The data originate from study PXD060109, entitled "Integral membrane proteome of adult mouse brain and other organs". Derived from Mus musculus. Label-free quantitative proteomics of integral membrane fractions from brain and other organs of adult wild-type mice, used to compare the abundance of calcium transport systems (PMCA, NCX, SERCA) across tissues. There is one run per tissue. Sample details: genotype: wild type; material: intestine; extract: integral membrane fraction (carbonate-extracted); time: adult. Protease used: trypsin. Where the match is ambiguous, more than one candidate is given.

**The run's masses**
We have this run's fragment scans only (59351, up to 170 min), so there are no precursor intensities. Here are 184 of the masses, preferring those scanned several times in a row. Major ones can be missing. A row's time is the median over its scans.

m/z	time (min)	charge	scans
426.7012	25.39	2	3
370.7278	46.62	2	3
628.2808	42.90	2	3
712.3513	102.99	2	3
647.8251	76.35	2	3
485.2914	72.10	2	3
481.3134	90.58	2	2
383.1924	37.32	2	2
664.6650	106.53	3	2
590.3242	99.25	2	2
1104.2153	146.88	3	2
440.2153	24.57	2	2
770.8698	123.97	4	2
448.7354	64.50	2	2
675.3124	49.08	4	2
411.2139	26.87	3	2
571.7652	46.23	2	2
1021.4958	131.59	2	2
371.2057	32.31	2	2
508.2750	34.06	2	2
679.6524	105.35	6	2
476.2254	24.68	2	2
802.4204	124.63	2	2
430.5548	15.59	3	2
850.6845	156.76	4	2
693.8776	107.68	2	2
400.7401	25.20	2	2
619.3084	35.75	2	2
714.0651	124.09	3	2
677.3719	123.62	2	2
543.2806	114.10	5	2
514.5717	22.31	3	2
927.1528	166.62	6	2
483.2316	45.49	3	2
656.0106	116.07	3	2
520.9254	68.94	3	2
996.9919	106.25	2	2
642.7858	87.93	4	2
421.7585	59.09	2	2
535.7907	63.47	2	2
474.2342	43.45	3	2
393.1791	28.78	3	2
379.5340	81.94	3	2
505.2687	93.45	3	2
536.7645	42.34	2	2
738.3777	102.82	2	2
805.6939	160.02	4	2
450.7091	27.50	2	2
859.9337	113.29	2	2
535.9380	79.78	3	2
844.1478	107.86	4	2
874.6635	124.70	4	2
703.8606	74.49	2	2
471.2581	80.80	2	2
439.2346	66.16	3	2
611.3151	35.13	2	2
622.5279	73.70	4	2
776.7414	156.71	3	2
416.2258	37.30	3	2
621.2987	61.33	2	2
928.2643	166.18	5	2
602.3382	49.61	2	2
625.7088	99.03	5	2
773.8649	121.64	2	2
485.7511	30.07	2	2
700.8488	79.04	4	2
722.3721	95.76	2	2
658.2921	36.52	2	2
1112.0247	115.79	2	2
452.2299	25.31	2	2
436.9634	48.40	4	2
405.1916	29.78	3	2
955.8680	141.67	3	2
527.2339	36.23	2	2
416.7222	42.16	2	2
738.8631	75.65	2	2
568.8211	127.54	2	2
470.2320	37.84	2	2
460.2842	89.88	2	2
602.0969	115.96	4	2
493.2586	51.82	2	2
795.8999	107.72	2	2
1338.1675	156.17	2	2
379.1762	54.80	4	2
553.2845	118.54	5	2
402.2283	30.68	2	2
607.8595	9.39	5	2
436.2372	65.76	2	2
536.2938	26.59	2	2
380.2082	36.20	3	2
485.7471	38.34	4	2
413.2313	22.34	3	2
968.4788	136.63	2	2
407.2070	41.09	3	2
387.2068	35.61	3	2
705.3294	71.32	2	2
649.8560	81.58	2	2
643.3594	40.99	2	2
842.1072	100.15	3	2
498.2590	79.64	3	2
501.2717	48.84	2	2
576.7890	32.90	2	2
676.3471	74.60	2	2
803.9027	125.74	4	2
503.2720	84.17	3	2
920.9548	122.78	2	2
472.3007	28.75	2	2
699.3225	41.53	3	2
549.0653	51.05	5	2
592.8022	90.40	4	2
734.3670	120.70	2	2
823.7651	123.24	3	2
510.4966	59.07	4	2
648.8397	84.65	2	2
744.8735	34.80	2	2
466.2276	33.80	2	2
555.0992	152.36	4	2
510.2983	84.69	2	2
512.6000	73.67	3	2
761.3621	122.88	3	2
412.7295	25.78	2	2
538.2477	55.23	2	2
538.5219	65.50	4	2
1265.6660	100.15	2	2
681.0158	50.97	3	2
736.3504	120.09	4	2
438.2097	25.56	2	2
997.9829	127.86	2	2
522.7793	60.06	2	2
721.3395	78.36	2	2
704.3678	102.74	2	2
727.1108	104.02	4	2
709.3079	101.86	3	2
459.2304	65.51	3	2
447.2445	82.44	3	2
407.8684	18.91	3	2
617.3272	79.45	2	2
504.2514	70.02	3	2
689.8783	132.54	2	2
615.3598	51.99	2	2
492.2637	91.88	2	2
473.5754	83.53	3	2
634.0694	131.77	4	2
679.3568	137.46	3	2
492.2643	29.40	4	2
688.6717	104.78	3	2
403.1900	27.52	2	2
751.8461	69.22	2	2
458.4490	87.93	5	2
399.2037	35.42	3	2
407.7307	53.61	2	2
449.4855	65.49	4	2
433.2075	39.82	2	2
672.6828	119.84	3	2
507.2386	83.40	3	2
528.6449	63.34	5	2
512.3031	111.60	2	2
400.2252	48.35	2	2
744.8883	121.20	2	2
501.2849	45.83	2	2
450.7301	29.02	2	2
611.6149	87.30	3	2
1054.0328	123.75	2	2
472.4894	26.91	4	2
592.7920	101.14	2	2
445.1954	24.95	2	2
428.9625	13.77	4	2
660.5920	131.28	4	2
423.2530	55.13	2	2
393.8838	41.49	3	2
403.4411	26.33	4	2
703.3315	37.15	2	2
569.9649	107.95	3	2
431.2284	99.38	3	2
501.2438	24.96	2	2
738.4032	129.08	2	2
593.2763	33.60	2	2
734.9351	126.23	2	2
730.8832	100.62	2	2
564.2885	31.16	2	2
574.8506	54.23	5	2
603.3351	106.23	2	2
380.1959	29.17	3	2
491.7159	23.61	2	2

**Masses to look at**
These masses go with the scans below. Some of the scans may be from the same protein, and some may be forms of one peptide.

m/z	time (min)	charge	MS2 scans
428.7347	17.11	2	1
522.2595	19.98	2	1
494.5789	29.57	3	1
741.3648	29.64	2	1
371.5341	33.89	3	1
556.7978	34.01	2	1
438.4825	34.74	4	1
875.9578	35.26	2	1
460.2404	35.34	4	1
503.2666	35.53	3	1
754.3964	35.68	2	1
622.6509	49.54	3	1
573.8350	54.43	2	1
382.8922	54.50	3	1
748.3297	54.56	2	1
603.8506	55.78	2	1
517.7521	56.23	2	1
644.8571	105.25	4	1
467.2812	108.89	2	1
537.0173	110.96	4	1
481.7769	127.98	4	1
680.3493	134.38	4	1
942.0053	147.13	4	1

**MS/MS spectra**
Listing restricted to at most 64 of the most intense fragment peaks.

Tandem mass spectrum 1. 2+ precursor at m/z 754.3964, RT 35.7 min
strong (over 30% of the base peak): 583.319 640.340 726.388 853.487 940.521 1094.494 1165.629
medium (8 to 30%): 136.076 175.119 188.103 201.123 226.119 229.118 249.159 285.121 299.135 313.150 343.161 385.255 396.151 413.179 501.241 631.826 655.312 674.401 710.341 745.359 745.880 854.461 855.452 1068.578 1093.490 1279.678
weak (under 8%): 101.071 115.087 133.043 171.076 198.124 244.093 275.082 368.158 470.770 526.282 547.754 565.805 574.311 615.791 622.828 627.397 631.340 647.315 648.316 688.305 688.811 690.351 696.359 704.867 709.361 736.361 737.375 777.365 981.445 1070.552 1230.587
Matches: {"VENPQSPENKPLR": "very strong"}
From: Cadherin-17 (Cdh17, Q9R100)
Matched peaks: immonium Q 101.071, y1 175.119, int(PQ-28) 198.124, a2 201.123, int(PQ) 226.119, b2 229.118, int(EN) 244.093, int(PQS) 313.150, b3 343.161, y3 385.255, y9-17(2+) 526.282, y10-18(2+) 574.311, y10(2+) 583.319, y5 627.397, y11-18(2+) 631.340, y11-17(2+) 631.826, y11(2+) 640.340, y12(2+) 704.867, precursor-17(2+) 745.880, y7 853.487, y8 940.521, y9 1068.578, y10 1165.629, y11 1279.678

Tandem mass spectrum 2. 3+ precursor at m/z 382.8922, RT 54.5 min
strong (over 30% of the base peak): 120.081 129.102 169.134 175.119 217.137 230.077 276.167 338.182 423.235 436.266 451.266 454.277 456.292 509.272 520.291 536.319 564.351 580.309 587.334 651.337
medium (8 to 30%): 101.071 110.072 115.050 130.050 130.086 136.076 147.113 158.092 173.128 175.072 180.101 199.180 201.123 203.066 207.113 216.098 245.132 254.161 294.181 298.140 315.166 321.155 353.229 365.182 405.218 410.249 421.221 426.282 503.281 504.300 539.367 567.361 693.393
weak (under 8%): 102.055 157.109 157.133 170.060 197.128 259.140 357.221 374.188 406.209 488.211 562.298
Matches: {"RPVTLASQFK": "very strong"}
From: Unconventional myosin-VIIb (Myo7b, Q99MZ6)
Matched peaks: immonium Q 101.071, immonium F 120.081, y1-18 129.102, y1-17 130.086, y1 147.113, b2 254.161, y2 294.181, b3 353.229, y3-17 405.218, a4 426.282, b4-18 436.266, b4 454.277, y4 509.272, a5 539.367, y5-18 562.298, b5 567.361, y5 580.309, y6 693.393

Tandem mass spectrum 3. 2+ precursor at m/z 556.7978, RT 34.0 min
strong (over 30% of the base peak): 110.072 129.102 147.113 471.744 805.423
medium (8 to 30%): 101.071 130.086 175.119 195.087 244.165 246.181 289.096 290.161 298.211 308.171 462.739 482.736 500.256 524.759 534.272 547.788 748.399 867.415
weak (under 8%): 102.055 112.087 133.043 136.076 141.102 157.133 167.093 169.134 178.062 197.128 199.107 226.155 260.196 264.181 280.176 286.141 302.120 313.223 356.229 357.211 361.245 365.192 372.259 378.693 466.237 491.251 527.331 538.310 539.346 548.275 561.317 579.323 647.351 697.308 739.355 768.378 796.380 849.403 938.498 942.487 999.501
Matches: {"LGHGTIC(cam)QVK": "very strong"}
From: Unconventional myosin-VIIb (Myo7b, Q99MZ6)
Matched peaks: immonium Q 101.071, immonium H 110.072, y1-18 129.102, y1-17 130.086, immonium C(cam) 133.043, y1 147.113, int(GH-28) 167.093, int(GH) 195.087, y2 246.181, a3 280.176, int(C(cam)Q) 289.096, b6(2+) 290.161, b3 308.171, y3-18 356.229, y3-17 357.211, b4 365.192, y8-18(2+) 462.739, b5 466.237, y8(2+) 471.744, y9-18(2+) 491.251, y9(2+) 500.256, y4 534.272, precursor-18(2+) 547.788, b6-18 561.317, b6 579.323, y5 647.351, b7 739.355, y6 748.399, y7 805.423, b8-18 849.403, b8 867.415, y8 942.487, y9 999.501

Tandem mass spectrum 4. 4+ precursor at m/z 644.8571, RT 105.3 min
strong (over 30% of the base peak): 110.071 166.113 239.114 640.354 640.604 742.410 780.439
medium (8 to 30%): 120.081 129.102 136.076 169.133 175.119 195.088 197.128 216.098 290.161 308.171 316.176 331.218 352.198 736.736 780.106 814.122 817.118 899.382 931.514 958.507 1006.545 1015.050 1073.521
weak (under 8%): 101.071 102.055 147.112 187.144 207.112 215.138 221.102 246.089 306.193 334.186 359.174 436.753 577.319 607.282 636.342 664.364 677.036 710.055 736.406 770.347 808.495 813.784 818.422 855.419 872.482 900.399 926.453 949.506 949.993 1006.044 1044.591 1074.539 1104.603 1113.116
Matches: {"HTIPVLGEFVSRPVNIAQATDRR": "strong"}
From: Unconventional myosin-VIIb (Myo7b, Q99MZ6)
Matched peaks: immonium Q 101.071, immonium E 102.055, immonium H 110.071, immonium F 120.081, y2(2+) 166.113, int(PV-28) 169.133, y1 175.119, int(TI-28) 187.144, int(PV) 197.128, int(TI) 215.138, b2-18 221.102, b2 239.114, y2 331.218, b3-18 334.186, b3 352.198, y15(3+) 577.319, precursor-18(4+) 640.354, precursor-17(4+) 640.604, y18(3+) 677.036, y19(3+) 710.055, y13(2+) 742.410, y21(3+) 780.106, y21(3+) M+1 780.439, y22(3+) 813.784, y22(3+) M+1 814.122, y17-18(2+) 949.506, y17-17(2+) 949.993, y17(2+) 958.507, y18-18(2+) 1006.044, y18-18(2+) M+1 1006.545, y18(2+) 1015.050, y20-17(2+) 1104.603, y20(2+) 1113.116

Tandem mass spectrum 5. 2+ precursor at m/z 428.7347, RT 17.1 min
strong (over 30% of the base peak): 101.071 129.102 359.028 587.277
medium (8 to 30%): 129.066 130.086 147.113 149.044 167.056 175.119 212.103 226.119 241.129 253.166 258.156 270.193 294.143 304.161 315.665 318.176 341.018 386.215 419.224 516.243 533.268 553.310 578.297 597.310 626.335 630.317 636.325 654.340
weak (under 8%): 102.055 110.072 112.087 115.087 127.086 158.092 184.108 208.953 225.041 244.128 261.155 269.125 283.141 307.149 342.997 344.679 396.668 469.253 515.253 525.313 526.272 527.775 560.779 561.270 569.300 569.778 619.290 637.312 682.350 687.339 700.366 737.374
Matches: {"LRPGEER": "weak"}
Matched peaks: immonium E 102.055, immonium R-17 112.087, y1-17 158.092, y1 175.119, b2-17 253.166, b2 270.193, y5(2+) 294.143, y2 304.161, a5 525.313, b5 553.310, y5 587.277, b6 682.350

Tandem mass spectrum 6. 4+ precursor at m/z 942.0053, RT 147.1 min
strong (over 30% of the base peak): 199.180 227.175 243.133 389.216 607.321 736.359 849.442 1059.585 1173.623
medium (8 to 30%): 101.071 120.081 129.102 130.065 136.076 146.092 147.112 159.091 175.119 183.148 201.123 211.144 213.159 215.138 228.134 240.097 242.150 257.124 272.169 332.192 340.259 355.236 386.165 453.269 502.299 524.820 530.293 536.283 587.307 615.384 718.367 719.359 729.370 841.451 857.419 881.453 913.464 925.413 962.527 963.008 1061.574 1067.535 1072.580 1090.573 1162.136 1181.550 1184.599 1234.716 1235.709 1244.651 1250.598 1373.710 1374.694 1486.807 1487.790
Matches: {"LILQFLATVSGQHSWIEQQVLEANPILEAFGNAK": "very strong"}
From: Unconventional myosin-VIIb (Myo7b, Q99MZ6)
Matched peaks: immonium Q 101.071, immonium F 120.081, y1-18 129.102, y1 147.112, immonium W 159.091, int(PI-28) 183.148, a2 199.180, y2-17 201.123, int(PI) 211.144, int(VL) 213.159, int(IE-28) 215.138, b2 227.175, int(QV) 228.134, int(LQ) 242.150, int(IE) 243.133, int(QQ) 257.124, y3 332.192, b3 340.259, int(ILQ) 355.236, int(EQQ) 386.165, y4 389.216, int(PILE) 453.269, int(ILQF) 502.299, y10(2+) 530.293, y5 536.283, y11(2+) 587.307, y6 607.321, b5 615.384, y7 736.359, b15(2+) 841.451, y8 849.442, y9 962.527, y10 1059.585, b19(2+) 1090.573, y11 1173.623, y12 1244.651, y13 1373.710, y25-18(2+) 1374.694, y14 1486.807

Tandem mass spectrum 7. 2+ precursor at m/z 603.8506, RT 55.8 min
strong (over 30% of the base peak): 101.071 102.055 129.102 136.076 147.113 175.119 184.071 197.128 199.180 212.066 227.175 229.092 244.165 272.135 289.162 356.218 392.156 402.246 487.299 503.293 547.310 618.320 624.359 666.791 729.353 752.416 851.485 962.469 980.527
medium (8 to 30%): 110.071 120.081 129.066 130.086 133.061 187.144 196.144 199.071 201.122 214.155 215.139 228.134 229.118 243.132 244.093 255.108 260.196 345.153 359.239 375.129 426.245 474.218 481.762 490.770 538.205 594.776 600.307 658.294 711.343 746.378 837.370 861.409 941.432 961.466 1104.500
Matches: {"LLEVQHQALR": "very strong"}
From: Unconventional myosin-VIIb (Myo7b, Q99MZ6)
Matched peaks: immonium Q 101.071, immonium E 102.055, immonium H 110.071, y1 175.119, a2 199.180, b2 227.175, b3 356.218, y3 359.239, y7(2+) 426.245, y8-18(2+) 481.762, y4 487.299, y8(2+) 490.770, y9(2+) 547.310, y5 624.359, y6 752.416, y7 851.485, y8 980.527

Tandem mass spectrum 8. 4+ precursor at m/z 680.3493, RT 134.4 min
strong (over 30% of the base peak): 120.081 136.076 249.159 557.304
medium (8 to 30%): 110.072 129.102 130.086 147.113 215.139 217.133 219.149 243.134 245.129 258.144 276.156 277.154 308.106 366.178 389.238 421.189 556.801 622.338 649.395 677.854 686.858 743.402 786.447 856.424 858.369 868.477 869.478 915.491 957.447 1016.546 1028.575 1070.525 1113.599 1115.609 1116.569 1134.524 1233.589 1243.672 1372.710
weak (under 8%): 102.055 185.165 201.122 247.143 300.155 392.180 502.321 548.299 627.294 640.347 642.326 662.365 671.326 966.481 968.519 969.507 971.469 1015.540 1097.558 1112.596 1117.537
Matches: {"YIDIHFNSSGVIEGASIEHFLLEK": "very strong"}
From: Unconventional myosin-VIIb (Myo7b, Q99MZ6)
Matched peaks: immonium E 102.055, immonium H 110.072, immonium F 120.081, y1-18 129.102, y1-17 130.086, immonium Y 136.076, y1 147.113, int(SI) 201.122, int(IE-28) 215.139, int(IE) 243.134, a2 249.159, y2-18 258.144, y2 276.156, b2 277.154, int(IEG) 300.155, int(DIH) 366.178, y3 389.238, b3 392.180, y4 502.321, y11(2+) 622.338, b5 642.326, y5 649.395, y12-18(2+) 677.854, y12(2+) 686.858, y13(2+) 743.402, y6 786.447, y7 915.491, y8 1028.575, y9 1115.609, b10 1134.524, b11 1233.589, y11 1243.672, y12 1372.710

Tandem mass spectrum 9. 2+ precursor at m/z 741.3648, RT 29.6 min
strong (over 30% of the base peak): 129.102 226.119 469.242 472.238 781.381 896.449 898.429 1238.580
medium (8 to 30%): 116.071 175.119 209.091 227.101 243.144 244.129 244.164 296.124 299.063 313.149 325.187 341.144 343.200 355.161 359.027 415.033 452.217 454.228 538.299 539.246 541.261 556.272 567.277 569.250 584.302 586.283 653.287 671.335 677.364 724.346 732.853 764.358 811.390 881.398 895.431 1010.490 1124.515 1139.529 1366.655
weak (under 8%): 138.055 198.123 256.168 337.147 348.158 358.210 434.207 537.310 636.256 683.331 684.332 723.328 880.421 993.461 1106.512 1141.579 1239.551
Matches: {"DKVENPQSPENKP": "very strong"}
From: Cadherin-17 (Cdh17, Q9R100)
Matched peaks: y1 116.071, b2-18 226.119, b2-17 227.101, int(NK) 243.144, b2 244.129, y2 244.164, int(PQS) 313.149, b3-18 325.187, int(ENP) 341.144, b3 343.200, y3 358.210, b4-18 454.228, y4-18 469.242, b4 472.238, int(PQSPE) 539.246, y5-17 567.277, b5-17 569.250, y5 584.302, b5 586.283, int(PQSPEN) 653.287, y6 671.335, b6 683.331, precursor-17(2+) 732.853, y7-18 781.381, b7 811.390, b8-18 880.421, b8-17 881.398, y8 896.449, b8 898.429, y9-17 993.461, y9 1010.490, b10-18 1106.512, b10 1124.515, y10 1139.529, b11 1238.580, b12 1366.655

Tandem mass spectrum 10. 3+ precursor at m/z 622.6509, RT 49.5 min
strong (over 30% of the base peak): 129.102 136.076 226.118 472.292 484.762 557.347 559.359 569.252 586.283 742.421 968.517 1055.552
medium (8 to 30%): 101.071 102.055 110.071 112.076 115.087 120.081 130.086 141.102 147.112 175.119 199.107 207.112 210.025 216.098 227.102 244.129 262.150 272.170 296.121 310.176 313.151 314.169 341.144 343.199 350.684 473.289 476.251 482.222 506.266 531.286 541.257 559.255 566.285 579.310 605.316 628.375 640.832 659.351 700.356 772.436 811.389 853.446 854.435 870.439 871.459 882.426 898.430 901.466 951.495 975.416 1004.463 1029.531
Relative to scan 9, this peptide measures about 384.22 Da heavier. Shared peaks include scan 9's b2, b3, b5, b7 and b8. Shifted by that mass: scan 9's y2 to 628.375 (y5 here), y3 to 742.421 (y6 here), y5 to 968.517 (y8 here), y6 to 1055.552 (y9 here).
Matches: {"DKVENPQSPENK(fo)PLRS": "strong"}
From: Cadherin-17 (Cdh17, Q9R100)
Matched peaks: immonium Q 101.071, immonium E 102.055, int(QS) 216.098, b2-18 226.118, b2-17 227.102, b2 244.129, y2 262.150, int(PQS) 313.151, int(ENP) 341.144, b3 343.199, y4 472.292, y8-17(2+) 476.251, y8(2+) 484.762, b5-17 569.252, b5 586.283, y5 628.375, y11(2+) 640.832, y6 742.421, b7 811.389, y7-18 853.446, y7-17 854.435, y7 871.459, b8 898.430, y8-17 951.495, y8 968.517, y9 1055.552

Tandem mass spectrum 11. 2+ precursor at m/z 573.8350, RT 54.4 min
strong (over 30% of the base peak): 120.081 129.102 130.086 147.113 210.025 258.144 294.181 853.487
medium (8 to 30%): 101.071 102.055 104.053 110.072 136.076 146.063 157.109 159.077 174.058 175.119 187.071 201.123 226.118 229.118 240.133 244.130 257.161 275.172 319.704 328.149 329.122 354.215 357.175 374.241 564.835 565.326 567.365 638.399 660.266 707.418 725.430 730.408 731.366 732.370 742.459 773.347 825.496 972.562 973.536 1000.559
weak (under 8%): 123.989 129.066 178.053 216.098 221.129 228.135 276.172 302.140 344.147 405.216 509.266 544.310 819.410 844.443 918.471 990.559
The same neutral mass as scan 2, at another charge and at about the same time. Shared peaks include that scan's b5, y1, y2 and y4.
Matches: {"RPVTLASQFK": "very strong"}
From: Unconventional myosin-VIIb (Myo7b, Q99MZ6)
Matched peaks: immonium Q 101.071, immonium F 120.081, y1-18 129.102, y1-17 130.086, y1 147.113, y2-18 276.172, y2 294.181, b6(2+) 319.704, b7-18(2+) 354.215, y3-17 405.216, y4 509.266, precursor-18(2+) 564.835, precursor-17(2+) 565.326, b5 567.365, b6 638.399, b7-18 707.418, b7 725.430, a8 825.496, b8 853.487, y9-18 972.562, y9-17 973.536, y9 990.559, b9 1000.559

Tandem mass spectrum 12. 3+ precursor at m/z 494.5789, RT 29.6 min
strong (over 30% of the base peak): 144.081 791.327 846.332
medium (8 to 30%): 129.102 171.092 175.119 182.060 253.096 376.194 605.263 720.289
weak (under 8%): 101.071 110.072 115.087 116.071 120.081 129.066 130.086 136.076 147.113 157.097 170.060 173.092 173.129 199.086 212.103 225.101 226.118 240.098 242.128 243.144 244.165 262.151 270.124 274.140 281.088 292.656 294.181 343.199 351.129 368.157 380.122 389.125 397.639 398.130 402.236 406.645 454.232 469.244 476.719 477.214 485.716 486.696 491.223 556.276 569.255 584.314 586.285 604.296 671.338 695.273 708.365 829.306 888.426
The same neutral mass as scan 9, in a different charge state and at about the same time. Recurring here: that scan's b3, b5, y1, y2 and y6.
Matches: {"DKVENPQSPENKP": "strong"}
From: Cadherin-17 (Cdh17, Q9R100)
Matched peaks: immonium Q 101.071, y1 116.071, b2-18 226.118, y2 244.165, y5(2+) 292.656, b3 343.199, b4-18 454.232, y4-18 469.244, b5-17 569.255, b5 586.285, y6 671.338

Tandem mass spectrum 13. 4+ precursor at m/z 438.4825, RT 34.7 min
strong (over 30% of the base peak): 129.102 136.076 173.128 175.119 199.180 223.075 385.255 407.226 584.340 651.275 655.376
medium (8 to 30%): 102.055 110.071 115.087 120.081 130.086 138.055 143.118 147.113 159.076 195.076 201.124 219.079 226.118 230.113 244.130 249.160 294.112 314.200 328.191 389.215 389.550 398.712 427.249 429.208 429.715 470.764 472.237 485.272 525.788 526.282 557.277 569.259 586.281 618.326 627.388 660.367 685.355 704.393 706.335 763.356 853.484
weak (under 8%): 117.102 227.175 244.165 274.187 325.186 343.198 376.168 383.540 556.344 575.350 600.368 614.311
Compared with scan 1, this peptide measures about 243.12 Da heavier. Recurring here: scan 1's y1, y3, y5 and y7. Moved by the same mass: that scan's b2 to 472.237 (b4 here), b3 to 586.281 (b5 here).
Matches: {"DKVENPQSPENKPLR": "very strong"}
From: Cadherin-17 (Cdh17, Q9R100)
Matched peaks: immonium E 102.055, y1 175.119, b2-18 226.118, b2 244.130, y5(2+) 314.200, b3-18 325.186, b3 343.198, y3 385.255, y10(3+) 389.215, y10(3+) M+1 389.550, y7(2+) 427.249, y8(2+) 470.764, b4 472.237, y9-18(2+) 525.788, y9-17(2+) 526.282, b5-17 569.259, b5 586.281, y5 627.388, y7 853.484

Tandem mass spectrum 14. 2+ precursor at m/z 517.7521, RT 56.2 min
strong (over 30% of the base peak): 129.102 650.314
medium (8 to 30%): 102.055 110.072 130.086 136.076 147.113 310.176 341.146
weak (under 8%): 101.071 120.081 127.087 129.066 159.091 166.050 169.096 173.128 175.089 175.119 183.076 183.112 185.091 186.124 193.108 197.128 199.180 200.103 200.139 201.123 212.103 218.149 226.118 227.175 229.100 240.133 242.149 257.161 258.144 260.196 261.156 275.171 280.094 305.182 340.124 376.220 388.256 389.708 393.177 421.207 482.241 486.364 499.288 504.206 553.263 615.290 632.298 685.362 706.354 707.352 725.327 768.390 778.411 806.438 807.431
Matches: {"C(pyrocam)IKPNEYK": "moderate"}
From: Unconventional myosin-VIIb (Myo7b, Q99MZ6), if the peptide is right
Matched peaks: immonium E 102.055, y1-18 129.102, y1-17 130.086, immonium Y 136.076, y1 147.113, a2 229.100, y2 310.176, int(PNE) 341.146, y6(2+) 389.708, y3-18 421.207, b4 482.241, int(PNEY) 504.206, y4 553.263, y5-18 632.298, y5 650.314, b6 725.327, y6 778.411

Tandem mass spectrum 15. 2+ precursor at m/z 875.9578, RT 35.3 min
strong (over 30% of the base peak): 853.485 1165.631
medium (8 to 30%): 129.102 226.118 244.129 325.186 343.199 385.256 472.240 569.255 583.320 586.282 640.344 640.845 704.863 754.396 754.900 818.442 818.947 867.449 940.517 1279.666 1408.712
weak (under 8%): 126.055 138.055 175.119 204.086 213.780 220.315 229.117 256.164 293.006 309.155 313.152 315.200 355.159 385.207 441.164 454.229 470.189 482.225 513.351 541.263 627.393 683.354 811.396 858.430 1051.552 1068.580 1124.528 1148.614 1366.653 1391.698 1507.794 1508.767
Same neutral mass as scan 13, at another charge. Recurring here: that scan's b2, b3, b4, b5, y1, y3, y5 and y7.
Matches: {"DKVENPQSPENKPLR": "very strong"}
From: Cadherin-17 (Cdh17, Q9R100)
Matched peaks: y1 175.119, b2-18 226.118, int(VE) 229.117, b2 244.129, int(PQS) 313.152, a3 315.200, b3-18 325.186, b3 343.199, y3 385.256, b4-18 454.229, b4 472.240, y4 513.351, b5-17 569.255, y10(2+) 583.320, b5 586.282, y5 627.393, y11(2+) 640.344, y11(2+) M+1 640.845, y12(2+) 704.863, y13(2+) 754.396, y13(2+) M+1 754.900, b7 811.396, y14(2+) 818.442, y14(2+) M+1 818.947, y7 853.485, precursor-17(2+) 867.449, y8 940.517, y9-17 1051.552, y9 1068.580, b10 1124.528, y10-17 1148.614, y10 1165.631, y11 1279.666, b12 1366.653, y12-17 1391.698, y12 1408.712, y13 1507.794

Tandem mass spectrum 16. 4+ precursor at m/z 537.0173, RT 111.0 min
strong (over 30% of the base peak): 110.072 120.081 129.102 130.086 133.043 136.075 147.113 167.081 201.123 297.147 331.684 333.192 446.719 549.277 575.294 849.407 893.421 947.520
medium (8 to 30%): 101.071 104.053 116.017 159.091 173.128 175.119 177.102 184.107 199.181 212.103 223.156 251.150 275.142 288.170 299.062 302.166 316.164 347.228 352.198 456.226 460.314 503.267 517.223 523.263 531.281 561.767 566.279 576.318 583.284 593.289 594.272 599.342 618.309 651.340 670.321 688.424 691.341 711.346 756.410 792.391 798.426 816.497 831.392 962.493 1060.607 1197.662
Matches: {"QMTLHIADLC(cam)LGTDKDWK": "very strong"}
From: Unconventional myosin-VIIb (Myo7b, Q99MZ6)
Matched peaks: a1 101.071, immonium M 104.053, immonium H 110.072, y1-18 129.102, y1-17 130.086, immonium C(cam) 133.043, y1 147.113, immonium W 159.091, int(LH-28) 223.156, int(LH) 251.150, b5-18(2+) 297.147, y2-17 316.164, y2 333.192, int(TLH) 352.198, b8-18(2+) 446.719, b4-18 456.226, b9-18(2+) 503.267, y9(2+) 561.767, y4 576.318, b10-18(2+) 583.284, b5-18 593.289, b5-17 594.272, y10(2+) 618.309, y5 691.341, y12(2+) 711.346, y6 792.391, y7-18 831.392, y7 849.407, b8-17 893.421, y8 962.493

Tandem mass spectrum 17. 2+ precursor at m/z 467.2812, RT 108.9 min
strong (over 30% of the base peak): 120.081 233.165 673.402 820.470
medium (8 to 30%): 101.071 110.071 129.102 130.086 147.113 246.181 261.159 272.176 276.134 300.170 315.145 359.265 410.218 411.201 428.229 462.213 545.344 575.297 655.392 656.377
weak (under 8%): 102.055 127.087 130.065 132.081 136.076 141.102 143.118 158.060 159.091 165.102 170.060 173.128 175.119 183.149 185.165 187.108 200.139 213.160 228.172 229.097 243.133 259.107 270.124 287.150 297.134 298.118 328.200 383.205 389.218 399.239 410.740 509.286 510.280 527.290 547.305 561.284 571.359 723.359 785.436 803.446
Matches: {"LFQWIVK": "very strong"}
From: Unconventional myosin-VIIb (Myo7b, Q99MZ6)
Matched peaks: immonium Q 101.071, immonium F 120.081, y1-18 129.102, y1-17 130.086, y1 147.113, immonium W 159.091, int(IV-28) 185.165, int(IV) 213.160, y2-18 228.172, a2 233.165, y2 246.181, b2 261.159, int(WI-28) 272.176, int(FQ) 276.134, int(QW-28) 287.150, int(WI) 300.170, int(QW) 315.145, y3 359.265, b3 389.218, int(WIV) 399.239, y6(2+) 410.740, int(QWI) 428.229, int(FQW) 462.213, y4 545.344, a4 547.305, b4 575.297, y5-17 656.377, y5 673.402, y6-17 803.446, y6 820.470

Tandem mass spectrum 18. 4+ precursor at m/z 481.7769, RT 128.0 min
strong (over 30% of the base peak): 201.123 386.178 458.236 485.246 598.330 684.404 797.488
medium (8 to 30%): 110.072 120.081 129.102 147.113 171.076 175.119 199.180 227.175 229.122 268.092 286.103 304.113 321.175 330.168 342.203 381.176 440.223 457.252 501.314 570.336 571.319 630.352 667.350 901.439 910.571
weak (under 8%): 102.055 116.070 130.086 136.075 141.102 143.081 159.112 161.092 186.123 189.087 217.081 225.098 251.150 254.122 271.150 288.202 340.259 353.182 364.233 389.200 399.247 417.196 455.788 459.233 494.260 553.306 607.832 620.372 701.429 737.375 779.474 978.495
Matches: {"NRDVLSTDILILIHSSK": "very strong"}
From: Unconventional myosin-VIIb (Myo7b, Q99MZ6)
Matched peaks: immonium H 110.072, y1-18 129.102, y1-17 130.086, y1 147.113, y3(2+) 161.092, int(ST-18) 171.076, int(ST) 189.087, int(IL-28) 199.180, int(LS) 201.123, int(TD) 217.081, int(HS) 225.098, int(IL) 227.175, int(IH) 251.150, b2-17 254.122, b2 271.150, int(STD-18) 286.103, int(STD) 304.113, y3 321.175, int(TDI) 330.168, int(ILI) 340.259, int(DIL) 342.203, int(LIH) 364.233, b3 386.178, y7(2+) 399.247, int(LSTD) 417.196, y4-18 440.223, y8(2+) 455.788, a4 457.252, y4 458.236, b4 485.246, y5-18 553.306, a5 570.336, y5 571.319, b5 598.330, y11(2+) 620.372, b6-18 667.350, y6 684.404, y7-18 779.474, y7 797.488, b8 901.439, y8 910.571

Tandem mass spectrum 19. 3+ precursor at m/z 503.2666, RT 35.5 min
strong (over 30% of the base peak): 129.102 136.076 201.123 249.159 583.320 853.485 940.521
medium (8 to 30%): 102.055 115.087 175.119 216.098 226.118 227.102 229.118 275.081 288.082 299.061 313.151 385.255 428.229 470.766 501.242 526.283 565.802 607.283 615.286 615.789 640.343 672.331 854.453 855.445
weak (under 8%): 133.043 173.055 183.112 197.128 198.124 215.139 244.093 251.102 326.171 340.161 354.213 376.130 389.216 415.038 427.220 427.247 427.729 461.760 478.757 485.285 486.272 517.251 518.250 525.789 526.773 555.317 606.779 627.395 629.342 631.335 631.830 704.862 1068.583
The same neutral mass as scan 1, at another charge and at about the same time. Shared peaks include scan 1's y3, y5, y7, y8, y9, y10(2+), y11(2+) and y12(2+).
Matches: {"VENPQSPENKPLR": "very strong"}
From: Cadherin-17 (Cdh17, Q9R100)
Matched peaks: immonium E 102.055, y1 175.119, a2 201.123, b2 229.118, int(PQS) 313.151, int(NPQ) 340.161, y3 385.255, y10(3+) 389.216, y7(2+) 427.247, y8-18(2+) 461.760, y8(2+) 470.766, y9-18(2+) 525.789, y9-17(2+) 526.283, y10(2+) 583.320, y5 627.395, y11-18(2+) 631.335, y11-17(2+) 631.830, y11(2+) 640.343, y12(2+) 704.862, y7 853.485, y8 940.521, y9 1068.583

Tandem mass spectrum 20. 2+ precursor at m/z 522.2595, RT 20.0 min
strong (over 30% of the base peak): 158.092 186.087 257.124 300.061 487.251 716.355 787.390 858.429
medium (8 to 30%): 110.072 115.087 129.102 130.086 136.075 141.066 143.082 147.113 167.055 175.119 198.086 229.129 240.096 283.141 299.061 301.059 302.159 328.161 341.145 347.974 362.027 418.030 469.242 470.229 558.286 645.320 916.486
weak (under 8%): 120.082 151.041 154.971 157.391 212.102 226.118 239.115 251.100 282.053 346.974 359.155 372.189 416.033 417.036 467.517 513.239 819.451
Matches: {"NAAAASAPGADK": "very strong"}
From: Large ribosomal subunit protein mL53 (Mrpl53, Q9D1H8)
Matched peaks: int(AA-28) 115.087, y1-18 129.102, y1-17 130.086, int(AA) 143.082, y1 147.113, a2 158.092, b2 186.087, int(APG) 226.118, a3 229.129, b3-18 239.115, b3-17 240.096, b3 257.124, b4 328.161, int(PGAD) 341.145, y4-18 372.189, y5-18 469.242, y5 487.251, y6 558.286, y7 645.320, y8 716.355, y9 787.390, y10 858.429

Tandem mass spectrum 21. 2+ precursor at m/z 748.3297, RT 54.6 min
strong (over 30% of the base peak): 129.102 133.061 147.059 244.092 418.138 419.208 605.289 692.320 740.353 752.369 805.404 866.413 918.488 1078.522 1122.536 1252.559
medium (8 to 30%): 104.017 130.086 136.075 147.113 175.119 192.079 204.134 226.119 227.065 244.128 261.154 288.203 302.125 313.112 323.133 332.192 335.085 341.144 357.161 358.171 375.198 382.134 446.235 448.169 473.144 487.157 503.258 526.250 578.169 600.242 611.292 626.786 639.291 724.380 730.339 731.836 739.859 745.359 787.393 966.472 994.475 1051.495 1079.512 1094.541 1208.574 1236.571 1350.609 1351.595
Matches: {"DQC(pam)C(cam)IISGESGAGK": "strong"}
From: Unconventional myosin-VIIb (Myo7b, Q99MZ6) (or a close relative)
Matched peaks: y1-18 129.102, y1-17 130.086, y1 147.113, y2 204.134, b2-17 227.065, b2 244.092, y4 332.192, b3 418.138, int(C(pam)C(cam)I) 448.169, b4 578.169, y7 605.289, y12(2+) 626.786, y8 692.320, y9-18 787.393, y9 805.404, y10 918.488, y11 1078.522, y12 1252.559

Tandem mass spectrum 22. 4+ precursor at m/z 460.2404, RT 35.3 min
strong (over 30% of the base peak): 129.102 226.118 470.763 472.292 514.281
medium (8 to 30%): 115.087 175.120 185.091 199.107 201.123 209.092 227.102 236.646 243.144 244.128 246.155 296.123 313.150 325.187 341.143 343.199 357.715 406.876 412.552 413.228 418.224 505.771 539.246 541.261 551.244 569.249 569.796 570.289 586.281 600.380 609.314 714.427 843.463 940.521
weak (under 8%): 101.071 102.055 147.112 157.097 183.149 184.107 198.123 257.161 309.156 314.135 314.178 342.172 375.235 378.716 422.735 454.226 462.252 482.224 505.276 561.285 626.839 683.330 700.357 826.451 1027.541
Relative to scan 10, this peptide measures about 28.00 Da lighter. Recurring here: scan 10's b2, b3, b5 and y4. Moved by the same mass, divided by the ion's charge: scan 10's y5 to 600.380, y6 to 714.427, y7 to 843.463, y8 to 940.521, y8(2+) to 470.763.
Matches: {"DKVENPQSPENKPLRS": "very strong"}
From: Cadherin-17 (Cdh17, Q9R100)
Matched peaks: immonium Q 101.071, immonium E 102.055, int(SP-28) 157.097, int(SP) 185.091, b2-18 226.118, b2-17 227.102, y4(2+) 236.646, int(NK) 243.144, b2 244.128, int(SPE-18) 296.123, int(PQS) 313.150, int(SPE) 314.135, y8(3+) 314.178, b3-18 325.187, int(ENP) 341.143, b6(2+) 342.172, b3 343.199, y6(2+) 357.715, y3 375.235, y7-18(2+) 413.228, y11(3+) 418.224, b4-18 454.226, y8-17(2+) 462.252, y8(2+) 470.763, y4 472.292, y9-18(2+) 505.276, y9-17(2+) 505.771, y9(2+) 514.281, int(PQSPE) 539.246, b5-17 569.249, y10-17(2+) 569.796, b5 586.281, y5 600.380, y11(2+) 626.839, b6 683.330, y6 714.427, y7-17 826.451, y7 843.463, y8 940.521, y9 1027.541

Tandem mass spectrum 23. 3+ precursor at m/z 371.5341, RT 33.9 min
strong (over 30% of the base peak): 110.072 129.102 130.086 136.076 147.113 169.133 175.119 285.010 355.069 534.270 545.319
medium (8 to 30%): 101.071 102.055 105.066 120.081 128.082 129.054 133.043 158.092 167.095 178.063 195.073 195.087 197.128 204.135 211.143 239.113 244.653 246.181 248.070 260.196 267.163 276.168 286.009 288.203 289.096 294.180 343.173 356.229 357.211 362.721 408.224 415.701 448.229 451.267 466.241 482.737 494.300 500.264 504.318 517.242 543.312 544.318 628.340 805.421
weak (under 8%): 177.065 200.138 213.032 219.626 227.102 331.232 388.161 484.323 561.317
Same neutral mass as scan 3, in a different charge state and at about the same time. The peaks in common include scan 3's b5, y1, y2, y4 and y7.
Matches: {"LGHGTIC(cam)QVK": "very strong"}
From: Unconventional myosin-VIIb (Myo7b, Q99MZ6)
Matched peaks: immonium Q 101.071, immonium H 110.072, y1-18 129.102, y1-17 130.086, immonium C(cam) 133.043, y1 147.113, y2 246.181, y3-18 356.229, y3-17 357.211, b5-18 448.229, b5 466.241, y4-17 517.242, y4 534.270, b6-18 561.317, y7 805.421

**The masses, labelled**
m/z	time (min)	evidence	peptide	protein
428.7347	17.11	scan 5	LRPGEER (uncertain)	-
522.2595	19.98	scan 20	NAAAASAPGADK	Mrpl53
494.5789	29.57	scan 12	DKVENPQSPENKP	Cdh17
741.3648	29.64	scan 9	DKVENPQSPENKP	Cdh17
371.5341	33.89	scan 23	LGHGTIC(cam)QVK	Myo7b
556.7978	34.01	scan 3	LGHGTIC(cam)QVK	Myo7b
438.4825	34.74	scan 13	DKVENPQSPENKPLR	Cdh17
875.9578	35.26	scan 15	DKVENPQSPENKPLR	Cdh17
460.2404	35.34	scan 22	DKVENPQSPENKPLRS	Cdh17
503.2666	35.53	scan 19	VENPQSPENKPLR	Cdh17
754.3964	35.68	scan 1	VENPQSPENKPLR	Cdh17
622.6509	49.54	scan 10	DKVENPQSPENK(fo)PLRS	Cdh17
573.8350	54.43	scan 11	RPVTLASQFK	Myo7b
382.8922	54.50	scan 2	RPVTLASQFK	Myo7b
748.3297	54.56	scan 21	DQC(pam)C(cam)IISGESGAGK	Myo7b (or a close relative)
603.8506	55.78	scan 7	LLEVQHQALR	Myo7b
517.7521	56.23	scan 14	C(pyrocam)IKPNEYK (uncertain)	Myo7b, if the peptide is right
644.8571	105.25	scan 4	HTIPVLGEFVSRPVNIAQATDRR	Myo7b
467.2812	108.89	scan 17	LFQWIVK	Myo7b
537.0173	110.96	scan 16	QMTLHIADLC(cam)LGTDKDWK	Myo7b
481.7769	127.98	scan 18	NRDVLSTDILILIHSSK	Myo7b
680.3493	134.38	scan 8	YIDIHFNSSGVIEGASIEHFLLEK	Myo7b
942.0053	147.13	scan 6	LILQFLATVSGQHSWIEQQVLEANPILEAFGNAK	Myo7b

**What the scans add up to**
- Scans 1, 9, 10, 12, 13, 15, 19 and 22: 4 peptides of Cadherin-17 (Cdh17, Q9R100). These scans cover residues 812-827 of its 827 residues.
- Scans 2, 3, 4, 6, 7, 8, 11, 16, 17, 18, 21 and 23: 10 peptides of Unconventional myosin-VIIb (Myo7b, Q99MZ6). These scans cover residues 151-164, 170-203, 216-239, 358-367, 373-395, 406-412, 569-585, 602-611, 625-634 and 722-739 of its 2113 residues. 1 of the peptides could also come from a close relative. Scan 14 may belong here too.